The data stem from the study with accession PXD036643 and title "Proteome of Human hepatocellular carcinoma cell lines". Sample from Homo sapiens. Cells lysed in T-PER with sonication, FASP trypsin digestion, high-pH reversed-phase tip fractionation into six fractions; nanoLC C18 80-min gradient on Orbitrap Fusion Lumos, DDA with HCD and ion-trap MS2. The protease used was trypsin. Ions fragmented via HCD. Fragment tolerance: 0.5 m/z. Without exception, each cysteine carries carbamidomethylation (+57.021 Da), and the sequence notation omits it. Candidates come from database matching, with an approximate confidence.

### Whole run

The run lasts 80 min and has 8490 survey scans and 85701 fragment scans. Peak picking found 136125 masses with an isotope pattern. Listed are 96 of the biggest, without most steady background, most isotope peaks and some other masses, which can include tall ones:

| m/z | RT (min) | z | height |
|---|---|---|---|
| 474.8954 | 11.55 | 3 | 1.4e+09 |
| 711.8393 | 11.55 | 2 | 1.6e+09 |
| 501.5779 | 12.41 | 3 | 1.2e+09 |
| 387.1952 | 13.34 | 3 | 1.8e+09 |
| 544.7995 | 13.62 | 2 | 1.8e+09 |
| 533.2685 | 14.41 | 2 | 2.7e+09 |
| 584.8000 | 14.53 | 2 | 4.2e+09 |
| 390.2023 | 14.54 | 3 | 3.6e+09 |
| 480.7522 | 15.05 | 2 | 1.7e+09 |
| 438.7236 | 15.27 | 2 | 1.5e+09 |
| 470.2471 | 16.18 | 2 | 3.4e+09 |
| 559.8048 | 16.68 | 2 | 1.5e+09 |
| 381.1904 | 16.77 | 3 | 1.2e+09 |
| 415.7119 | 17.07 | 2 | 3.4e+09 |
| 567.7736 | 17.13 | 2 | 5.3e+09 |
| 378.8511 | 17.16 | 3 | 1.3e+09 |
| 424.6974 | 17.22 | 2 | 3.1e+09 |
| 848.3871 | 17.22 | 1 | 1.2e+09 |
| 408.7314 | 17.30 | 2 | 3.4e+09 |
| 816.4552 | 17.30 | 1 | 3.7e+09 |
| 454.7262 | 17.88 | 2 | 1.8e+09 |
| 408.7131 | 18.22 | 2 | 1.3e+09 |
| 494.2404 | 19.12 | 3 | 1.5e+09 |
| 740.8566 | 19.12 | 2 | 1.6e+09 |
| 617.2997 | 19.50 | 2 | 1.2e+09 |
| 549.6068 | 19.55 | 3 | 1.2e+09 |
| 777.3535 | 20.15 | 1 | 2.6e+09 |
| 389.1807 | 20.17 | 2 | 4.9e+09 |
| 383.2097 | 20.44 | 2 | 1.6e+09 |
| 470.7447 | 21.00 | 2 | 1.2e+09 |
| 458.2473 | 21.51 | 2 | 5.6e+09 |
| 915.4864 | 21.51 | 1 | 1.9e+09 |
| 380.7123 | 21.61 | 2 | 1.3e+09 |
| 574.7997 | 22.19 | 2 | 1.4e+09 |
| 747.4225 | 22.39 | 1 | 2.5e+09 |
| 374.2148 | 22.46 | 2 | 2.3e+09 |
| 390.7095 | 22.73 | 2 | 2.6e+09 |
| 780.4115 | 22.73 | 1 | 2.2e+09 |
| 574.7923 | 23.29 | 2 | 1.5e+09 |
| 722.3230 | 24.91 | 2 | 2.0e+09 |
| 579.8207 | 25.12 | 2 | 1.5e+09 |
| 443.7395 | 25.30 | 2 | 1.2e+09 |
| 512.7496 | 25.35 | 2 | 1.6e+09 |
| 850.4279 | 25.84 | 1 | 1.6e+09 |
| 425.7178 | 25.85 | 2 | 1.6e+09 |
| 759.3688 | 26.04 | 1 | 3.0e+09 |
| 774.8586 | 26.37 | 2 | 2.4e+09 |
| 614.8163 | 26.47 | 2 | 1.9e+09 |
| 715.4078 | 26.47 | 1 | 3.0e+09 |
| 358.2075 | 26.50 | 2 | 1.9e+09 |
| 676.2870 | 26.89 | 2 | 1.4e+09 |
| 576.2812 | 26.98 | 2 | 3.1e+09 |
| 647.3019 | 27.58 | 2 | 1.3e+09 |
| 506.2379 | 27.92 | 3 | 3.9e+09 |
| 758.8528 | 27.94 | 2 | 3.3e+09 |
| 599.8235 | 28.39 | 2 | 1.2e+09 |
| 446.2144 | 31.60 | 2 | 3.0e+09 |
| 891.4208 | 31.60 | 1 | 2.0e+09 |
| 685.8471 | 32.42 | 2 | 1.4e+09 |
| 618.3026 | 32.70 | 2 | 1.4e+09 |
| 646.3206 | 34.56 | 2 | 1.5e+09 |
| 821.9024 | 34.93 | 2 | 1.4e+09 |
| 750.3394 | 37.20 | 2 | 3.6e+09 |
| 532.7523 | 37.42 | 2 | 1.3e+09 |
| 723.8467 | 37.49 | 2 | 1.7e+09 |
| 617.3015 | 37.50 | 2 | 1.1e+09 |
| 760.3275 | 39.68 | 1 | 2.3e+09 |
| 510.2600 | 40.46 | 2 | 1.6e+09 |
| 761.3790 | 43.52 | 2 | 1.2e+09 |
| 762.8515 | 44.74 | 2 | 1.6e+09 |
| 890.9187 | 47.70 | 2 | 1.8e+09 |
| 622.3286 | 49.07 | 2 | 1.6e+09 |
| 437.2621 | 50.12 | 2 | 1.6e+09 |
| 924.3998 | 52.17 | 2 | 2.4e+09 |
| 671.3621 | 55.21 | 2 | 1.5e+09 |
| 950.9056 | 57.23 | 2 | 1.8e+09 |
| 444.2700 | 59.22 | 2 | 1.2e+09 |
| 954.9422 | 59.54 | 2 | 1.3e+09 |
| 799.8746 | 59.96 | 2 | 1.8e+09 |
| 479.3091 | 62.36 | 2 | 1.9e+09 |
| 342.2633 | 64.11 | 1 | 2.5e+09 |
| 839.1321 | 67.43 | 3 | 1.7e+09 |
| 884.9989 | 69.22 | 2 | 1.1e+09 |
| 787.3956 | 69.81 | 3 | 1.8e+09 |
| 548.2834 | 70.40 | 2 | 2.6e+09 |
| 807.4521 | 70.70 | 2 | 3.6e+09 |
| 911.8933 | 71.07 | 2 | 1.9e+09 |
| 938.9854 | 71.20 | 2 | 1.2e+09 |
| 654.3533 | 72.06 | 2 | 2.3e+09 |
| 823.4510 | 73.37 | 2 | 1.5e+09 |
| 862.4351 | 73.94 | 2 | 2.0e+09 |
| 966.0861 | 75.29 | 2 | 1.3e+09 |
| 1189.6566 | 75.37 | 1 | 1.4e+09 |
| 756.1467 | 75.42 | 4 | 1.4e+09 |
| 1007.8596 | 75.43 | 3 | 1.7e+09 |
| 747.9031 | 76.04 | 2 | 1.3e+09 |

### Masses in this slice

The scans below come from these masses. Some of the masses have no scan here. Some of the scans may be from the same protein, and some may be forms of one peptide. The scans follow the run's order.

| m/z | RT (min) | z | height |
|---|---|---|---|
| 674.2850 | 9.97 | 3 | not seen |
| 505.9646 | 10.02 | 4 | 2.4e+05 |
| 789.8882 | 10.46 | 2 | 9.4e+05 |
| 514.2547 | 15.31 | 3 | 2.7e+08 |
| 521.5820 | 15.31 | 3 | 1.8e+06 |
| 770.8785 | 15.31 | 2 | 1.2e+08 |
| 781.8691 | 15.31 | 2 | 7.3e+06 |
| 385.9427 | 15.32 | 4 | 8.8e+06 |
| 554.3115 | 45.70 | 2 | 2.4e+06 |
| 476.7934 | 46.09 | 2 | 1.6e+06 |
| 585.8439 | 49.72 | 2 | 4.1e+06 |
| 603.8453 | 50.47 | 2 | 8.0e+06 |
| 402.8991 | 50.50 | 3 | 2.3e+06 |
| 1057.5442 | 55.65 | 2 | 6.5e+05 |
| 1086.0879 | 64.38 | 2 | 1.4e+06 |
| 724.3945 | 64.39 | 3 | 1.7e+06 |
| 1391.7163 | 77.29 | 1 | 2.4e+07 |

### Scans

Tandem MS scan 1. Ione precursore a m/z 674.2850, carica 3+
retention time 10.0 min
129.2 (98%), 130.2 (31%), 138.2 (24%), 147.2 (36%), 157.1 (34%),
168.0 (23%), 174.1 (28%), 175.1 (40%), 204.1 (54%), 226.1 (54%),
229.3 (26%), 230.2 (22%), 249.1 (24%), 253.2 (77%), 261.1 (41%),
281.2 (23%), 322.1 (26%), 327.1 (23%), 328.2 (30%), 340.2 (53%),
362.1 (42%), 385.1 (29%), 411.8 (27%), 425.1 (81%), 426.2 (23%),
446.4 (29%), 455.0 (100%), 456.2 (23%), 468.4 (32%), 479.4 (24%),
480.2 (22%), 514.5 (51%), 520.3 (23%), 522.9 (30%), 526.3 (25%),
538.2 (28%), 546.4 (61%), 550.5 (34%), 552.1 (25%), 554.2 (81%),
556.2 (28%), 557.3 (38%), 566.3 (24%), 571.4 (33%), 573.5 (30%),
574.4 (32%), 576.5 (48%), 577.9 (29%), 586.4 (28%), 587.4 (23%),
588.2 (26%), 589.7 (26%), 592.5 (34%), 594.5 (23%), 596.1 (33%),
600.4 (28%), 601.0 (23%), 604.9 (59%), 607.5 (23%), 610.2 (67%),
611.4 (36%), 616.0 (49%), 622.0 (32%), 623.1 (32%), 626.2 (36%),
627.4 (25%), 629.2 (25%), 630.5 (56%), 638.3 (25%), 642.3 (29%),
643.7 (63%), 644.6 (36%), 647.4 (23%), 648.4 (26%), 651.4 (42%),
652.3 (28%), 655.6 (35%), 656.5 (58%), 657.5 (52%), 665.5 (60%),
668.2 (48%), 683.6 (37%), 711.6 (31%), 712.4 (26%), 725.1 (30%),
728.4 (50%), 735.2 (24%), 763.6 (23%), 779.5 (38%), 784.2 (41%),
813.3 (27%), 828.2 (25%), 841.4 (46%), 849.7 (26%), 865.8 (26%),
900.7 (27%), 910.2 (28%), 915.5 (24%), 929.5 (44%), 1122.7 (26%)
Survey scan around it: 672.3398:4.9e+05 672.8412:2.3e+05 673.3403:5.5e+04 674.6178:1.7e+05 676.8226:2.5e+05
Fragment ions: [(455.0, "b4"), (554.2, "b5"), (340.2, "b3"), (728.4, "y6"), (668.2, "parent-H2O³⁺"), (841.4, "y14²⁺"), (362.1, "y3"), (261.1, "y2"), (784.2, "y13²⁺"), (175.1, "a2"), (147.2, "y1"), (910.2, "y15²⁺"), (1122.7, "y9"), (322.1, "b3-H2O"), (638.3, "b11-H2O²⁺"), (647.4, "b11²⁺"), (456.2, "b4 13C")]
Proposed peptides:
1) SDHDVEESPCHHQTTNK, probability 99%
Protein: Isoform 3 of Neurabin-1 (PPP1R9A, Q9ULJ8-3) (or a close relative)

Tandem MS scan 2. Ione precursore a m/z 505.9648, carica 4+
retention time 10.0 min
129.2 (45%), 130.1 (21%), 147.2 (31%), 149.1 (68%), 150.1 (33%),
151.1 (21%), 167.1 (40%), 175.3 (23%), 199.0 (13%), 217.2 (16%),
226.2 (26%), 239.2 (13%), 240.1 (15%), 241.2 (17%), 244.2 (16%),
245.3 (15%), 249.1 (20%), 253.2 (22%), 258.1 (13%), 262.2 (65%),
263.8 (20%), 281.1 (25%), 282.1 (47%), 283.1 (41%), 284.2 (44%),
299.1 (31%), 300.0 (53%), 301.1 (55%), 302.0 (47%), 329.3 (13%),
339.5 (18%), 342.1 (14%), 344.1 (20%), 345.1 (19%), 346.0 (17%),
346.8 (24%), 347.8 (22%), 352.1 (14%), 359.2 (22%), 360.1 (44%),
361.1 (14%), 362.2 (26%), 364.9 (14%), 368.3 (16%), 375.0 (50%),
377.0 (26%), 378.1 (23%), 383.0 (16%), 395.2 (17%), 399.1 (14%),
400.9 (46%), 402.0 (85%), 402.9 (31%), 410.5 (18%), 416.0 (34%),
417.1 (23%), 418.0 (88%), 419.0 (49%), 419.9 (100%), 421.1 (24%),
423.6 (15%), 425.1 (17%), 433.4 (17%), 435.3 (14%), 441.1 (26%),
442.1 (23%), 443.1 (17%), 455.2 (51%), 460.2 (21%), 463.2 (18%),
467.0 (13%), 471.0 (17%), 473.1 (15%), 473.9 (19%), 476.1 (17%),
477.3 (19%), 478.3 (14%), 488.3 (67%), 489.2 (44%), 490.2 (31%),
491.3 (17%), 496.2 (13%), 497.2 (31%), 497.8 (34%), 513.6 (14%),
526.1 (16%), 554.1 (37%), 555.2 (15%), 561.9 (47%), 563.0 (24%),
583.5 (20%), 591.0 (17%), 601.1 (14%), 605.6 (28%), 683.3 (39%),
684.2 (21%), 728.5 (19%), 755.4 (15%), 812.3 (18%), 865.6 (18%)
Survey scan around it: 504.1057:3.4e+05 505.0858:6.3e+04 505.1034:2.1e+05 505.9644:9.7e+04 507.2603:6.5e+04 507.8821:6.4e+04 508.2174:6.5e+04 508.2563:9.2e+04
The same neutral mass as scan 1, at another charge and at about the same time. Recurring here: scan 1's b4, y1, y3 and y6.
Fragment ions: [(455.2, "b4"), (375.0, "y9³⁺"), (561.9, "y9²⁺"), (129.2, "y1-H2O"), (683.3, "b6"), (554.1, "b5 or b14³⁺"), (147.2, "y1"), (605.6, "y10²⁺"), (362.2, "y3"), (684.2, "b6 13C"), (728.5, "y6"), (463.2, "y4"), (812.3, "b7"), (865.6, "y7")]
Proposed peptides:
1) SDHDVEESPCHHQTTNK, probability 99%
Protein: Isoform 3 of Neurabin-1 (PPP1R9A, Q9ULJ8-3) (or a close relative)

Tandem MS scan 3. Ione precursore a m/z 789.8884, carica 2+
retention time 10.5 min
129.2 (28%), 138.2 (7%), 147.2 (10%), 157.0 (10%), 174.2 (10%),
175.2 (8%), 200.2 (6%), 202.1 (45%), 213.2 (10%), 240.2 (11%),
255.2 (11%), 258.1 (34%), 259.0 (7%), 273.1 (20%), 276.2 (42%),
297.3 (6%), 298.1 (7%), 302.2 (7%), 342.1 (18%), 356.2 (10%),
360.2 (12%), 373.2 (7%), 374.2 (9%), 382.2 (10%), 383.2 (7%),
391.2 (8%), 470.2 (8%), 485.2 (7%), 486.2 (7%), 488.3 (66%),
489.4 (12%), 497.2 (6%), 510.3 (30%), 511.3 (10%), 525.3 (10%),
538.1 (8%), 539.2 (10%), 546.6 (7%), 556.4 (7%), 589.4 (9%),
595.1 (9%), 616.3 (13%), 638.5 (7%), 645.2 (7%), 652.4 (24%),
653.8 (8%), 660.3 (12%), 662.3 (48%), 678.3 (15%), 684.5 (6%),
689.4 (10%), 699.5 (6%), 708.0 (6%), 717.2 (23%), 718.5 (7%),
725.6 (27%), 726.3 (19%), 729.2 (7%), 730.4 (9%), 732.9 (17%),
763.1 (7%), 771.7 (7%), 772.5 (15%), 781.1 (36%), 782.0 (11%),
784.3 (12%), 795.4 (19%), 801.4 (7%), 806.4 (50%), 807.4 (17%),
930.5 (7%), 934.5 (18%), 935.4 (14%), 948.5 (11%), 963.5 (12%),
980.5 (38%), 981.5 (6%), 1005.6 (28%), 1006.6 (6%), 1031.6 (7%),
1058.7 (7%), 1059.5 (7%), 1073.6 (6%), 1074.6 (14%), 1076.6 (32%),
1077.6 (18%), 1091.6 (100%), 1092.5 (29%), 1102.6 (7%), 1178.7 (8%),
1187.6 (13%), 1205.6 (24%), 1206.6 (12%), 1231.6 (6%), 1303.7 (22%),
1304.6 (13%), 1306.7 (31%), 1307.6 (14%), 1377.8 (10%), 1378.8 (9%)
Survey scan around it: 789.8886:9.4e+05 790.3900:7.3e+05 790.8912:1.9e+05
Fragment ions: none made
Proposed peptides: unknown

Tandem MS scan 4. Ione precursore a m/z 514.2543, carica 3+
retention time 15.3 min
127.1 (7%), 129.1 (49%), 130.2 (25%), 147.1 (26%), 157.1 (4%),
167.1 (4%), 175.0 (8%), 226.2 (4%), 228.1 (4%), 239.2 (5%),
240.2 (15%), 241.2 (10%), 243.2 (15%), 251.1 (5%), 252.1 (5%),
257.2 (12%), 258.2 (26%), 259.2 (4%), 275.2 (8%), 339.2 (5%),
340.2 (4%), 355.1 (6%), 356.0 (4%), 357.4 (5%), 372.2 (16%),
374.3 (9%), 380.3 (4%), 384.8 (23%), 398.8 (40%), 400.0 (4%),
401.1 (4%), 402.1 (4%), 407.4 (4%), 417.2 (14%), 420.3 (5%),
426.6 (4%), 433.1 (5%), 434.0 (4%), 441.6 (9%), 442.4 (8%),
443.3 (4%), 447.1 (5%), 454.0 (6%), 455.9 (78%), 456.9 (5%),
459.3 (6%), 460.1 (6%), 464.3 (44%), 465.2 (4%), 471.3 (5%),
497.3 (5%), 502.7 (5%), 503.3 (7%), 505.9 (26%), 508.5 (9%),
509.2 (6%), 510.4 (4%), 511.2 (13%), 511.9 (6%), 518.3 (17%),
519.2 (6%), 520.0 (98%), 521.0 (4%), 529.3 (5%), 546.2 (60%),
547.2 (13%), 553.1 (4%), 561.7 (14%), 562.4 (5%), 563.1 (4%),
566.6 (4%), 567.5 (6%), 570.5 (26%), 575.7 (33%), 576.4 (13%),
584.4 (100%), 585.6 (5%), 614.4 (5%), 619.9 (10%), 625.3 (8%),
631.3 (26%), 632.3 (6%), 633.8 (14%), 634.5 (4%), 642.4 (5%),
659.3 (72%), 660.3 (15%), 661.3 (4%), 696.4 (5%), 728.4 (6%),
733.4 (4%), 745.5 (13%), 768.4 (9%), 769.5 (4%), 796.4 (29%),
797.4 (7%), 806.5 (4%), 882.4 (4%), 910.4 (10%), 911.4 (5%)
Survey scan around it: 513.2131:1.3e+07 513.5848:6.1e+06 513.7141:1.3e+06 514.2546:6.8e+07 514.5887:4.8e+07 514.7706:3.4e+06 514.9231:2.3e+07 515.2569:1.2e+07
Fragment ions: [(584.4, "b9²⁺"), (520.0, "b8²⁺"), (455.9, "b7²⁺"), (659.3, "b5"), (546.2, "b4"), (129.1, "a1 or y1-H2O"), (398.8, "b6²⁺"), (575.7, "b9-H2O²⁺ or b9-NH3²⁺"), (796.4, "b6"), (147.1, "y1"), (631.3, "y5"), (518.3, "a4"), (660.3, "b5 13C"), (417.2, "b3"), (633.8, "b10²⁺"), (745.5, "y6"), (547.2, "b4 13C"), (257.2, "y2-H2O"), (910.4, "b7"), (374.3, "y3"), (508.5, "parent-H2O³⁺"), (441.6, "y7²⁺"), (275.2, "y2"), (797.4, "b6 13C"), (503.3, "y4"), (632.3, "y5 13C"), (614.4, "y5-NH3"), (911.4, "b7 13C"), (882.4, "y7")]
Proposed peptides:
1) RMEELHNQEVQK, probability 99%
Protein: Non-POU domain-containing octamer-binding protein (NONO, Q15233)

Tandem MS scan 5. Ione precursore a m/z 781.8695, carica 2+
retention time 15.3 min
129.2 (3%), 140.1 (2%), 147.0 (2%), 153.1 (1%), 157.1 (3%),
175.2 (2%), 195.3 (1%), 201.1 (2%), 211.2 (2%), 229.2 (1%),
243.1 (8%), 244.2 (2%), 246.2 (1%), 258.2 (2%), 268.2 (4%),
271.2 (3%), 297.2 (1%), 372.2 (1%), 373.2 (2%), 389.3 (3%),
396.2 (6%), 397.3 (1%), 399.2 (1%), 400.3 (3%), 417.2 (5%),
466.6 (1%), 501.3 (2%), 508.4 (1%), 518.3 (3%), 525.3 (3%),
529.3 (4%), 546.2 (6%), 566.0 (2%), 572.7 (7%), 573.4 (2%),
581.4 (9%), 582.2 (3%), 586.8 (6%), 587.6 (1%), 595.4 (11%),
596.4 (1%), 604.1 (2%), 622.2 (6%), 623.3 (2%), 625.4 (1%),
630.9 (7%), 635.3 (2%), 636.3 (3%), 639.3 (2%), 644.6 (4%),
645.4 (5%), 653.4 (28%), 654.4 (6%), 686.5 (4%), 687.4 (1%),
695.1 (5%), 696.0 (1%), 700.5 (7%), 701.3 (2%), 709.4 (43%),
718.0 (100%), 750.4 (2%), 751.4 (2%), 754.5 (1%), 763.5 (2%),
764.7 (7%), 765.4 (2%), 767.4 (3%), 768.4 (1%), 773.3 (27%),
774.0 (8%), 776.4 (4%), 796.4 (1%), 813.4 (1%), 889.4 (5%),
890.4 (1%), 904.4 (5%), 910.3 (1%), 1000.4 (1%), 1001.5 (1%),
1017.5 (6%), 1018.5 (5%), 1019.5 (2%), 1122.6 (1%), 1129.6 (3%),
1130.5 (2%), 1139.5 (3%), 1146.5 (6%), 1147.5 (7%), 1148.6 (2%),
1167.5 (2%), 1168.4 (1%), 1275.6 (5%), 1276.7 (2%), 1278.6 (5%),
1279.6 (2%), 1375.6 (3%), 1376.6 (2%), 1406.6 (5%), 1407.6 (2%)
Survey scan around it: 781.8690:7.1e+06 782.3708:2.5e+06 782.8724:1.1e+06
Relative to scan 4, this peptide measures about 21.98 Da heavier. The peaks in common include scan 4's b3, b4 and b6. Moved by the same mass, divided by the ion's charge: that scan's b9²⁺ to 595.4, y4 to 525.3, y5 to 653.4, y6 to 767.4, y7 to 904.4.
Fragment ions: [(653.4, "y5"), (595.4, "b9²⁺"), (1017.5, "y8"), (1146.5, "y9"), (654.4, "y5 13C"), (546.2, "b4"), (1275.6, "y10"), (1406.6, "y11"), (904.4, "y7"), (417.2, "b3"), (529.3, "b4-NH3"), (767.4, "y6"), (636.3, "y5-NH3"), (271.2, "b2-NH3"), (1129.6, "y9-NH3"), (525.3, "y4"), (389.3, "a3"), (518.3, "a4"), (400.3, "b3-NH3"), (1407.6, "y11 13C"), (1130.5, "y9-NH3 13C"), (1276.7, "y10 13C"), (796.4, "b6")]
Proposed peptides:
1) RMEELHNQEVQK and a sodium ion in place of a proton (+21.982 Da), position not fixed by the fragments, probability 90%
Protein: Non-POU domain-containing octamer-binding protein (NONO, Q15233)

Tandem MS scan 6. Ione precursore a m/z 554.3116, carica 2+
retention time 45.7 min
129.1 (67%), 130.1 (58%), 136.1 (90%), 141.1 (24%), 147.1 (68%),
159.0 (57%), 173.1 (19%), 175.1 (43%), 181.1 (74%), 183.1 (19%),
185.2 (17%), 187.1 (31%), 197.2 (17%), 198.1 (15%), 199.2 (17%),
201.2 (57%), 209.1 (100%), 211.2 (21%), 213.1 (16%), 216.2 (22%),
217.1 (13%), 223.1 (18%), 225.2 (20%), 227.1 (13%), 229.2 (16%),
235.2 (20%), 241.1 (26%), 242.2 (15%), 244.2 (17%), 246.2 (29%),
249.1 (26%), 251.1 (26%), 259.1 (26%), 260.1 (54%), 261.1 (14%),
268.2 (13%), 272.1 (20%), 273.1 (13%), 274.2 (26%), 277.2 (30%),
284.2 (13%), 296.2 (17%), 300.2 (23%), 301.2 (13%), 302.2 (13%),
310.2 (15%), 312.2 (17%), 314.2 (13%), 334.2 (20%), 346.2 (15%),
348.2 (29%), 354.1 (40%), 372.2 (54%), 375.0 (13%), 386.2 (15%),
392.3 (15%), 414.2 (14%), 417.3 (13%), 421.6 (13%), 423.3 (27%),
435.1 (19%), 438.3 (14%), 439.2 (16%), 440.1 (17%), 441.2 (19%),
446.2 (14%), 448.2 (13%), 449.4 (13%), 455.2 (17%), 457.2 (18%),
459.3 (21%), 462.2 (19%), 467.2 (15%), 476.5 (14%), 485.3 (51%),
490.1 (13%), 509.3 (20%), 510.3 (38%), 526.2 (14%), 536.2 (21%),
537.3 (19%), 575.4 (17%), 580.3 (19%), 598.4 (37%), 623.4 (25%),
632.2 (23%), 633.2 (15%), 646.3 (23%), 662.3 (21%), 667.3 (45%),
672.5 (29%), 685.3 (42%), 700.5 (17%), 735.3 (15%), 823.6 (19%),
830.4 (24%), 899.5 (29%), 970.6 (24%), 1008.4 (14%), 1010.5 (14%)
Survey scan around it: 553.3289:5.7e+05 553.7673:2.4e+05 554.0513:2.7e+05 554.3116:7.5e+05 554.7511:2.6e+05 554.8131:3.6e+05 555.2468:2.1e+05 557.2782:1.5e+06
Fragment ions: [(209.1, "b2"), (136.1, "immonium Y"), (181.1, "a2"), (147.1, "y1"), (129.1, "y1-H2O"), (260.1, "y2"), (372.2, "b3"), (485.3, "b4"), (667.3, "b6-H2O"), (685.3, "b6"), (354.1, "b3-H2O"), (510.3, "y4"), (598.4, "b5"), (899.5, "y7"), (423.3, "y3"), (623.4, "y5"), (830.4, "b7-H2O"), (970.6, "y8")]
Proposed peptides:
1) HAYIISYLK, probability 99%
Protein: EH domain-containing protein 2 (EHD2, Q9NZN4) (or a close relative)

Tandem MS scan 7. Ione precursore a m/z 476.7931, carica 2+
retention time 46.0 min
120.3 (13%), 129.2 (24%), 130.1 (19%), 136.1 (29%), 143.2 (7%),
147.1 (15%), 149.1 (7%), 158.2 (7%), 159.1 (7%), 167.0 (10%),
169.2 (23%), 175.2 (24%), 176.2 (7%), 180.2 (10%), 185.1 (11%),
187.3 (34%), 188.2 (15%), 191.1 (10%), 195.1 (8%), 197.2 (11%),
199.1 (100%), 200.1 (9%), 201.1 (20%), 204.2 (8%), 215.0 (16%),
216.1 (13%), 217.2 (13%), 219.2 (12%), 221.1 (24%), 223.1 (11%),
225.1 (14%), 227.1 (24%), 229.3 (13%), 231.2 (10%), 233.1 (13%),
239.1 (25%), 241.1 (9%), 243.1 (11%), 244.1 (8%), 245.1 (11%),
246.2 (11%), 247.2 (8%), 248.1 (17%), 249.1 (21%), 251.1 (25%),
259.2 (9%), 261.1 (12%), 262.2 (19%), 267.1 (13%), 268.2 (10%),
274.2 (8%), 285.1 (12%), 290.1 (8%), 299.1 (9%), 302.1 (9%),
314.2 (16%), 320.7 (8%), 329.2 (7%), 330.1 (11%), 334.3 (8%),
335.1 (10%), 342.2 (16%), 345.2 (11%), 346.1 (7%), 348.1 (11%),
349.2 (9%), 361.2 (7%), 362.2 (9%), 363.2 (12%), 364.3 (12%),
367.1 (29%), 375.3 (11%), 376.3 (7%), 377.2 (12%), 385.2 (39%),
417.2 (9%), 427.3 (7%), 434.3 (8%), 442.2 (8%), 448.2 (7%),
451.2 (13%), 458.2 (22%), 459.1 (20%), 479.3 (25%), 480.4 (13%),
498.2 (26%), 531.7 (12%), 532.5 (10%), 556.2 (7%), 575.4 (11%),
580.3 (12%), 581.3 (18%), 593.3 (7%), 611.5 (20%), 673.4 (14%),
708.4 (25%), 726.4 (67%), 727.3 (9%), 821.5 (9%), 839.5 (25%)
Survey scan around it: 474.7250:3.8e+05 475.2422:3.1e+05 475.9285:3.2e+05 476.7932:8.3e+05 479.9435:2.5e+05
Fragment ions: [(199.1, "a2"), (726.4, "y6"), (385.2, "y3"), (367.1, "y3-H2O"), (498.2, "y4"), (708.4, "y6-H2O"), (839.5, "y7"), (227.1, "b2"), (611.5, "y5"), (248.1, "y2"), (342.2, "b3"), (314.2, "a3"), (147.1, "y1"), (727.3, "y6 13C"), (427.3, "a4"), (593.3, "y5-H2O")]
Proposed peptides:
1) LLDILHTK, probability 99%
Protein: Caspase recruitment domain-containing protein 11 (CARD11, Q9BXL7)

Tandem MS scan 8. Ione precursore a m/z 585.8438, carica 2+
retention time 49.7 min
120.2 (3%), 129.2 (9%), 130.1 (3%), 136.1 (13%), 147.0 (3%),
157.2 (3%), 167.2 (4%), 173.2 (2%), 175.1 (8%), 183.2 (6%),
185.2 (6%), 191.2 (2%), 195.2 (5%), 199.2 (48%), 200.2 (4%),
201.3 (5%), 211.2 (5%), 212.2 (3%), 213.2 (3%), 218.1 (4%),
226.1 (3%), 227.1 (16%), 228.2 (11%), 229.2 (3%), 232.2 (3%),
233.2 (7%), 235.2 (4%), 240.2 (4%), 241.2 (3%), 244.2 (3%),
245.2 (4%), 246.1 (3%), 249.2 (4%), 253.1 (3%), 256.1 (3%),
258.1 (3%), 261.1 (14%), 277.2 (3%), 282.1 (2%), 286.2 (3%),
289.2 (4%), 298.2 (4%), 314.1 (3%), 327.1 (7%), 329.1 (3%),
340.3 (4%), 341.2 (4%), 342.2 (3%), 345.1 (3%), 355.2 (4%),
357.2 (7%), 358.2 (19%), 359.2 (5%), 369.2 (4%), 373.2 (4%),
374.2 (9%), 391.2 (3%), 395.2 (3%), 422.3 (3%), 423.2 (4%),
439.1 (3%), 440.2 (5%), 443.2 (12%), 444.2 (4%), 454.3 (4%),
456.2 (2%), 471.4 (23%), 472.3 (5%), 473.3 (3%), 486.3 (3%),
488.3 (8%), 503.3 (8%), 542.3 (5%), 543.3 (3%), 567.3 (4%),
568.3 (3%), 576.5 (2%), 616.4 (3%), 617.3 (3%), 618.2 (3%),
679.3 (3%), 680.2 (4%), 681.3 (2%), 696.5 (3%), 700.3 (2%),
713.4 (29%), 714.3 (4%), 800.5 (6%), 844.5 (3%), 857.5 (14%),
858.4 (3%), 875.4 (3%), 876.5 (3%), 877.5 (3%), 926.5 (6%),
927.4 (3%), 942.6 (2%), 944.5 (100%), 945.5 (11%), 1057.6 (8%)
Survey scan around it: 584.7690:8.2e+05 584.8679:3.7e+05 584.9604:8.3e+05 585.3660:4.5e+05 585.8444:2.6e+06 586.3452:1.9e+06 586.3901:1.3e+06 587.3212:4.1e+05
Fragment ions: [(944.5, "y10"), (199.2, "a2"), (713.4, "y7"), (227.1, "b2"), (857.5, "y9"), (945.5, "y10 13C"), (1057.6, "y11"), (503.3, "y5"), (175.1, "y1"), (800.5, "y8"), (926.5, "y10-H2O"), (359.2, "y3"), (440.2, "b5-H2O"), (341.2, "y3-H2O"), (714.3, "y7 13C"), (616.4, "y6"), (486.3, "y5-NH3"), (858.4, "y9 13C"), (246.1, "y2"), (314.1, "b3"), (286.2, "a3")]
Proposed peptides:
1) IISGSPLGSLAR, probability 99%
Protein: Caspase recruitment domain-containing protein 11 (CARD11, Q9BXL7)

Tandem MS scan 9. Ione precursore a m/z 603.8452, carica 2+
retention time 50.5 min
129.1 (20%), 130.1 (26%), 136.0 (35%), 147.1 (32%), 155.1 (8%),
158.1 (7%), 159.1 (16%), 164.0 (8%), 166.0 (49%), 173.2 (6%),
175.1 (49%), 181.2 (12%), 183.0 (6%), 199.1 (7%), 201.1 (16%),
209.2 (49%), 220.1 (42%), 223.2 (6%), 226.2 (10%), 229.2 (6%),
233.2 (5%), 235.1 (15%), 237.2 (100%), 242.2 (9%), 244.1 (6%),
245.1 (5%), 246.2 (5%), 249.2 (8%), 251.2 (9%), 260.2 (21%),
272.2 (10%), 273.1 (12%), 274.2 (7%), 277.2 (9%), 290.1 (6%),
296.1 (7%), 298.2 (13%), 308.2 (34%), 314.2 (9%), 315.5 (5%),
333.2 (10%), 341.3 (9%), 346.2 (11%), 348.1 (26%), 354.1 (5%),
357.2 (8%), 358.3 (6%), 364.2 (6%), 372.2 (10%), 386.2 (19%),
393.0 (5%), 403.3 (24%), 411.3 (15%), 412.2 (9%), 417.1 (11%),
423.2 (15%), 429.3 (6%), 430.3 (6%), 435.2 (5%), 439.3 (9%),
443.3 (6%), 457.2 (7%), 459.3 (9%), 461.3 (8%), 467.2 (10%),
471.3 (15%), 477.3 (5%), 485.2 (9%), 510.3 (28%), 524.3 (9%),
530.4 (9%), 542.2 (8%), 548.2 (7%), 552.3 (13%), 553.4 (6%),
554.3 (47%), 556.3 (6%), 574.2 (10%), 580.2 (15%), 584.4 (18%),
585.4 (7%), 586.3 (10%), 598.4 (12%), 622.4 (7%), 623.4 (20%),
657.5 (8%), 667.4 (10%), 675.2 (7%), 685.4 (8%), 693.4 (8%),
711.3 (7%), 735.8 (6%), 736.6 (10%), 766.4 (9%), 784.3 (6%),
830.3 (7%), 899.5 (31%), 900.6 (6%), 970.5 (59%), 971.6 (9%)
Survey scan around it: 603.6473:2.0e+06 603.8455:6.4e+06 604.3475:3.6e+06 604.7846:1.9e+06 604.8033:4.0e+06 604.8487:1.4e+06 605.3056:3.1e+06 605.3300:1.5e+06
Against scan 6, the neutral mass is about 99.07 Da heavier. The peaks in common include scan 6's y1, y2, y3, y4, y5, y7 and y8. Moved by the same mass: scan 6's b2 to 308.2 (b3 here), b3 to 471.3 (b4 here), b4 to 584.4 (b5 here), b6 to 784.3 (b7 here).
Fragment ions: [(237.2, "b2"), (970.5, "y8"), (209.2, "a2"), (554.3, "y9²⁺"), (136.0, "immonium Y"), (308.2, "b3"), (147.1, "y1"), (899.5, "y7"), (510.3, "y4"), (130.1, "y1-NH3"), (260.2, "y2"), (623.4, "y5"), (129.1, "y1-H2O"), (584.4, "b5"), (471.3, "b4"), (423.2, "y3"), (736.6, "y6"), (971.6, "y8 13C"), (242.2, "y2-H2O"), (766.4, "b7-H2O"), (585.4, "b5 13C"), (784.3, "b7"), (900.6, "y7 13C"), (443.3, "a4"), (290.1, "b3-H2O"), (556.3, "a5")]
Proposed peptides:
1) VHAYIISYLK, probability 99%
Protein: EH domain-containing protein 2 (EHD2, Q9NZN4) (or a close relative)

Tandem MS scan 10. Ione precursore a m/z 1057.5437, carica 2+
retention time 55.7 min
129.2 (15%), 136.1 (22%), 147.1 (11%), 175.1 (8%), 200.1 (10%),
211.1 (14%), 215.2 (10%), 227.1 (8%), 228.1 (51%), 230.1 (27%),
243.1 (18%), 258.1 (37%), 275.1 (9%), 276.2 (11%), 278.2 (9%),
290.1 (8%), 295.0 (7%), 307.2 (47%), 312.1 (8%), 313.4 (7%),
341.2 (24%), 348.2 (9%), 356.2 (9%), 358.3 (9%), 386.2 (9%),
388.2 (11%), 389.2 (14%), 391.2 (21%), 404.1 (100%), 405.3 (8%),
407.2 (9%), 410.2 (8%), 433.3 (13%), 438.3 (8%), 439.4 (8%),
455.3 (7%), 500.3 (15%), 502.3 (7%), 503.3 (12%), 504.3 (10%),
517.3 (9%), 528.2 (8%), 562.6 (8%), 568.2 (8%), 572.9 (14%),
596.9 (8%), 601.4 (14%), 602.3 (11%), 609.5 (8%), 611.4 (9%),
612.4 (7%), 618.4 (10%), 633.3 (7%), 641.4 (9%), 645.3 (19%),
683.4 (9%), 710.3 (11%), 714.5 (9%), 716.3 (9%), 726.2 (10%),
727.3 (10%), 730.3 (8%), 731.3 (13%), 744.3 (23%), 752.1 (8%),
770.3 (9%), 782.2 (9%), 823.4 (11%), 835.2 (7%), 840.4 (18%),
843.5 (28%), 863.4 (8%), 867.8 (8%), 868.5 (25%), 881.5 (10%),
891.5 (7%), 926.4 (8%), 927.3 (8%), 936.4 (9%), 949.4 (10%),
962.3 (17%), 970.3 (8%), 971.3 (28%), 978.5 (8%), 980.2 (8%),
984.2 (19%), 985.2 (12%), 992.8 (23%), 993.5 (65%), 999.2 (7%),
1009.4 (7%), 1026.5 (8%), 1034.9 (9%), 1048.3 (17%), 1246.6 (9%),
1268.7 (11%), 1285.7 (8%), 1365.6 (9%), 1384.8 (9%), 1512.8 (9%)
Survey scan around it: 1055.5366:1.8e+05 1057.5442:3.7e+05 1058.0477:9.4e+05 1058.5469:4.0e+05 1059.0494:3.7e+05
Fragment ions: [(404.1, "y3"), (228.1, "b2"), (307.2, "y2"), (868.5, "b7"), (341.2, "b3"), (136.1, "immonium Y"), (840.4, "a7 or y7-H2O"), (129.2, "y1-H2O"), (211.1, "b2-NH3"), (731.3, "b6"), (503.3, "y4"), (602.3, "y5"), (147.1, "y1"), (200.1, "a2"), (618.4, "b5"), (386.2, "y3-H2O"), (1246.6, "y11"), (1512.8, "b13"), (1384.8, "b12"), (1365.6, "y12-H2O"), (730.3, "y6"), (290.1, "y2-NH3"), (927.3, "y8-H2O"), (405.3, "y3 13C"), (999.2, "y17-H2O²⁺"), (313.4, "a3")]
Proposed peptides:
1) VQLYNLHPFGSQQVVPCK, probability 99%
Protein: BLOC-2 complex member HPS3 (HPS3, Q969F9)

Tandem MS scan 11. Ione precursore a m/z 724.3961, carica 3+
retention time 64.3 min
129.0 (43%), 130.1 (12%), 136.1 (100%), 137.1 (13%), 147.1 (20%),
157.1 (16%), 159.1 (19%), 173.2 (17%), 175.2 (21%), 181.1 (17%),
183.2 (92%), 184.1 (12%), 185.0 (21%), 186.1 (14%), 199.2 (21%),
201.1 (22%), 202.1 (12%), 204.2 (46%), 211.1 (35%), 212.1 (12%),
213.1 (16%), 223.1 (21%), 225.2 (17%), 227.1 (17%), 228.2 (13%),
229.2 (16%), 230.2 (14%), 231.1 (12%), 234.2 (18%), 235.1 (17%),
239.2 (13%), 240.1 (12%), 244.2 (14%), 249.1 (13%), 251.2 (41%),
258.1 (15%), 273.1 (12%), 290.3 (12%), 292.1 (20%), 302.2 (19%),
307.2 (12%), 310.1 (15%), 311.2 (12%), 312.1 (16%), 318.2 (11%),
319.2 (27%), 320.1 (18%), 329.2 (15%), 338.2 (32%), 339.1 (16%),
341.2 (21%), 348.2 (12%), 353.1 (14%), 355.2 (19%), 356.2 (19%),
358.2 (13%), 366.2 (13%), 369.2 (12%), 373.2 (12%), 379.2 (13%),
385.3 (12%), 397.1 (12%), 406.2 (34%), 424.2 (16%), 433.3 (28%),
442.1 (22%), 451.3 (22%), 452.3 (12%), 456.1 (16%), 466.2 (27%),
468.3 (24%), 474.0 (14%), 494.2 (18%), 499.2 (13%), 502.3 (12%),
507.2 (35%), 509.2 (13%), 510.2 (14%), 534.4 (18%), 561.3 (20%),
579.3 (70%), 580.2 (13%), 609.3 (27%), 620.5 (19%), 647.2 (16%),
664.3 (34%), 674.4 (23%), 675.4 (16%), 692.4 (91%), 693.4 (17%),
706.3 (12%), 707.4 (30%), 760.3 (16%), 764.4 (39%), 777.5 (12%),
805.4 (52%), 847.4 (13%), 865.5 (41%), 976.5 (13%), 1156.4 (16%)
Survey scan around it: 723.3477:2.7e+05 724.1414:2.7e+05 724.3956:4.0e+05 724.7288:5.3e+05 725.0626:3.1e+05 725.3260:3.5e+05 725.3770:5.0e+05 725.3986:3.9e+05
Fragment ions: [(136.1, "immonium Y"), (692.4, "b6"), (579.3, "b5 or y11²⁺"), (805.4, "b7"), (204.2, "y2"), (129.0, "y1-H2O"), (251.2, "b2"), (865.5, "y9"), (764.4, "y8"), (507.2, "y5"), (406.2, "y4"), (338.2, "b3"), (707.4, "y7"), (433.3, "b4-H2O or y9²⁺"), (319.2, "y3"), (674.4, "b6-H2O"), (451.3, "b4"), (223.1, "a2"), (147.1, "y1"), (620.5, "y6"), (302.2, "y3-NH3"), (693.4, "b6 13C"), (1156.4, "y11"), (310.1, "a3"), (847.4, "y9-H2O"), (777.5, "a7"), (290.3, "b5²⁺")]
Proposed peptides:
1) LHSLQLLPIYQTGSLTSDGK, probability 99%
Protein: BLOC-2 complex member HPS3 (HPS3, Q969F9)

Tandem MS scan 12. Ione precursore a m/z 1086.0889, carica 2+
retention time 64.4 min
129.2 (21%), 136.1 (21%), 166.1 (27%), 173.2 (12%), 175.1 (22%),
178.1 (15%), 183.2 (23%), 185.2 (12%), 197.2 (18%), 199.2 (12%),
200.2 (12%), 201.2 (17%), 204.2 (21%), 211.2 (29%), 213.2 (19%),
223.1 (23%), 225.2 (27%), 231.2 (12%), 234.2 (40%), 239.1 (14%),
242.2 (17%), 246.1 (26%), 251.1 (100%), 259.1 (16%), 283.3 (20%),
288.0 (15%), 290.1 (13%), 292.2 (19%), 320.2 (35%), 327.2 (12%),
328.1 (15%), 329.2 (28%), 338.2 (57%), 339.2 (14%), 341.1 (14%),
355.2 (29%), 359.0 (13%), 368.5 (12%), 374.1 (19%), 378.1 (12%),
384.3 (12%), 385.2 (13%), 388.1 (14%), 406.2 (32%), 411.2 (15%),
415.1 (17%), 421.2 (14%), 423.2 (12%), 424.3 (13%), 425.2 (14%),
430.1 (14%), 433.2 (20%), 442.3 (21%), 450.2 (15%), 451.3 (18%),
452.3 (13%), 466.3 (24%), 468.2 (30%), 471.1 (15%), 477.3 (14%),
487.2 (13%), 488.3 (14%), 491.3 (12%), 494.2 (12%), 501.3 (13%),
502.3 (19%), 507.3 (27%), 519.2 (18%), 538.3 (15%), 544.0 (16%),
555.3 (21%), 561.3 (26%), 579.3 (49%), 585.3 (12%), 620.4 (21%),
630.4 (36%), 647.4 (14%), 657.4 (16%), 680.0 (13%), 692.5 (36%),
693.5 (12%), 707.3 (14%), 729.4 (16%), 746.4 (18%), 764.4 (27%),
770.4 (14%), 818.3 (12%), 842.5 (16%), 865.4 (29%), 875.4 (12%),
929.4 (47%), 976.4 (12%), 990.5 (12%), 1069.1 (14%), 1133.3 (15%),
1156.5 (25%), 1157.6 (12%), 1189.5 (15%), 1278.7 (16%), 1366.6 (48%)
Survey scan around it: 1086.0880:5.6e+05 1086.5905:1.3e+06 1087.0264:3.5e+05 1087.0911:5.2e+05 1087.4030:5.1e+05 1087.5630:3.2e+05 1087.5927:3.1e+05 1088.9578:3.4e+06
Same neutral mass as scan 11, in a different charge state and at about the same time. Shared peaks include that scan's y2, y4, y5, y6, y7, y8, y9 and y11.
Fragment ions: [(251.1, "b2"), (338.2, "b3"), (579.3, "b5"), (1366.6, "y13"), (692.5, "b6"), (320.2, "b3-H2O"), (406.2, "y4"), (865.4, "y9"), (764.4, "y8"), (507.3, "y5"), (561.3, "b5-H2O"), (1156.5, "y11"), (223.1, "a2"), (204.2, "y2"), (620.4, "y6"), (136.1, "immonium Y"), (433.2, "b4-H2O"), (746.4, "y8-H2O"), (451.3, "b4"), (388.1, "y4-H2O"), (707.3, "y7"), (423.2, "a4"), (1157.6, "y11 13C"), (693.5, "b6 13C")]
Proposed peptides:
1) LHSLQLLPIYQTGSLTSDGK, probability 99%
Protein: BLOC-2 complex member HPS3 (HPS3, Q969F9)

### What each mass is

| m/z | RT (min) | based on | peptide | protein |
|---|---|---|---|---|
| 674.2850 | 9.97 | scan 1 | SDHDVEESPCHHQTTNK | PPP1R9A (or a close relative) |
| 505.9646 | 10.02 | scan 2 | SDHDVEESPCHHQTTNK | PPP1R9A (or a close relative) |
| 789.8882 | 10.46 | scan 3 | unknown | - |
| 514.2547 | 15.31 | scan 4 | RMEELHNQEVQK | NONO |
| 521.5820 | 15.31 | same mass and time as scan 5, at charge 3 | RMEELHNQEVQK with a sodium ion in place of a proton (+21.982 Da); the site is not settled | NONO |
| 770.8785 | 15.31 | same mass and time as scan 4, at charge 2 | RMEELHNQEVQK | NONO |
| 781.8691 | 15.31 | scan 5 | RMEELHNQEVQK and a sodium ion in place of a proton (+21.982 Da), position not fixed by the fragments | NONO |
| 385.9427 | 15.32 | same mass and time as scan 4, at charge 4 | RMEELHNQEVQK | NONO |
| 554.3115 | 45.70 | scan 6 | HAYIISYLK | EHD2 (or a close relative) |
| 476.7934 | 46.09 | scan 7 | LLDILHTK | CARD11 |
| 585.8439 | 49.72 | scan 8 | IISGSPLGSLAR | CARD11 |
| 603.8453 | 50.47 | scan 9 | VHAYIISYLK | EHD2 (or a close relative) |
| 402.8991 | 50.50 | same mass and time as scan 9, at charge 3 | VHAYIISYLK | EHD2 (or a close relative) |
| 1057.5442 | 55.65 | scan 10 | VQLYNLHPFGSQQVVPCK | HPS3 |
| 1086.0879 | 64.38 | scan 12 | LHSLQLLPIYQTGSLTSDGK | HPS3 |
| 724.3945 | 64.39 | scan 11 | LHSLQLLPIYQTGSLTSDGK | HPS3 |
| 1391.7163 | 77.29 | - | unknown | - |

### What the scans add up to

- Scans 6 and 9: 2 peptides of EH domain-containing protein 2 (EHD2, Q9NZN4). These scans cover residues 306-315 of its 543 residues. Each could also come from a close relative.
- Scans 7 and 8: 2 peptides of Caspase recruitment domain-containing protein 11 (CARD11, Q9BXL7). These scans cover residues 76-83 and 921-932 of its 1154 residues.
- Scans 10, 11 and 12: 2 peptides of BLOC-2 complex member HPS3 (HPS3, Q969F9). These scans cover residues 2-19 and 312-331 of its 1004 residues.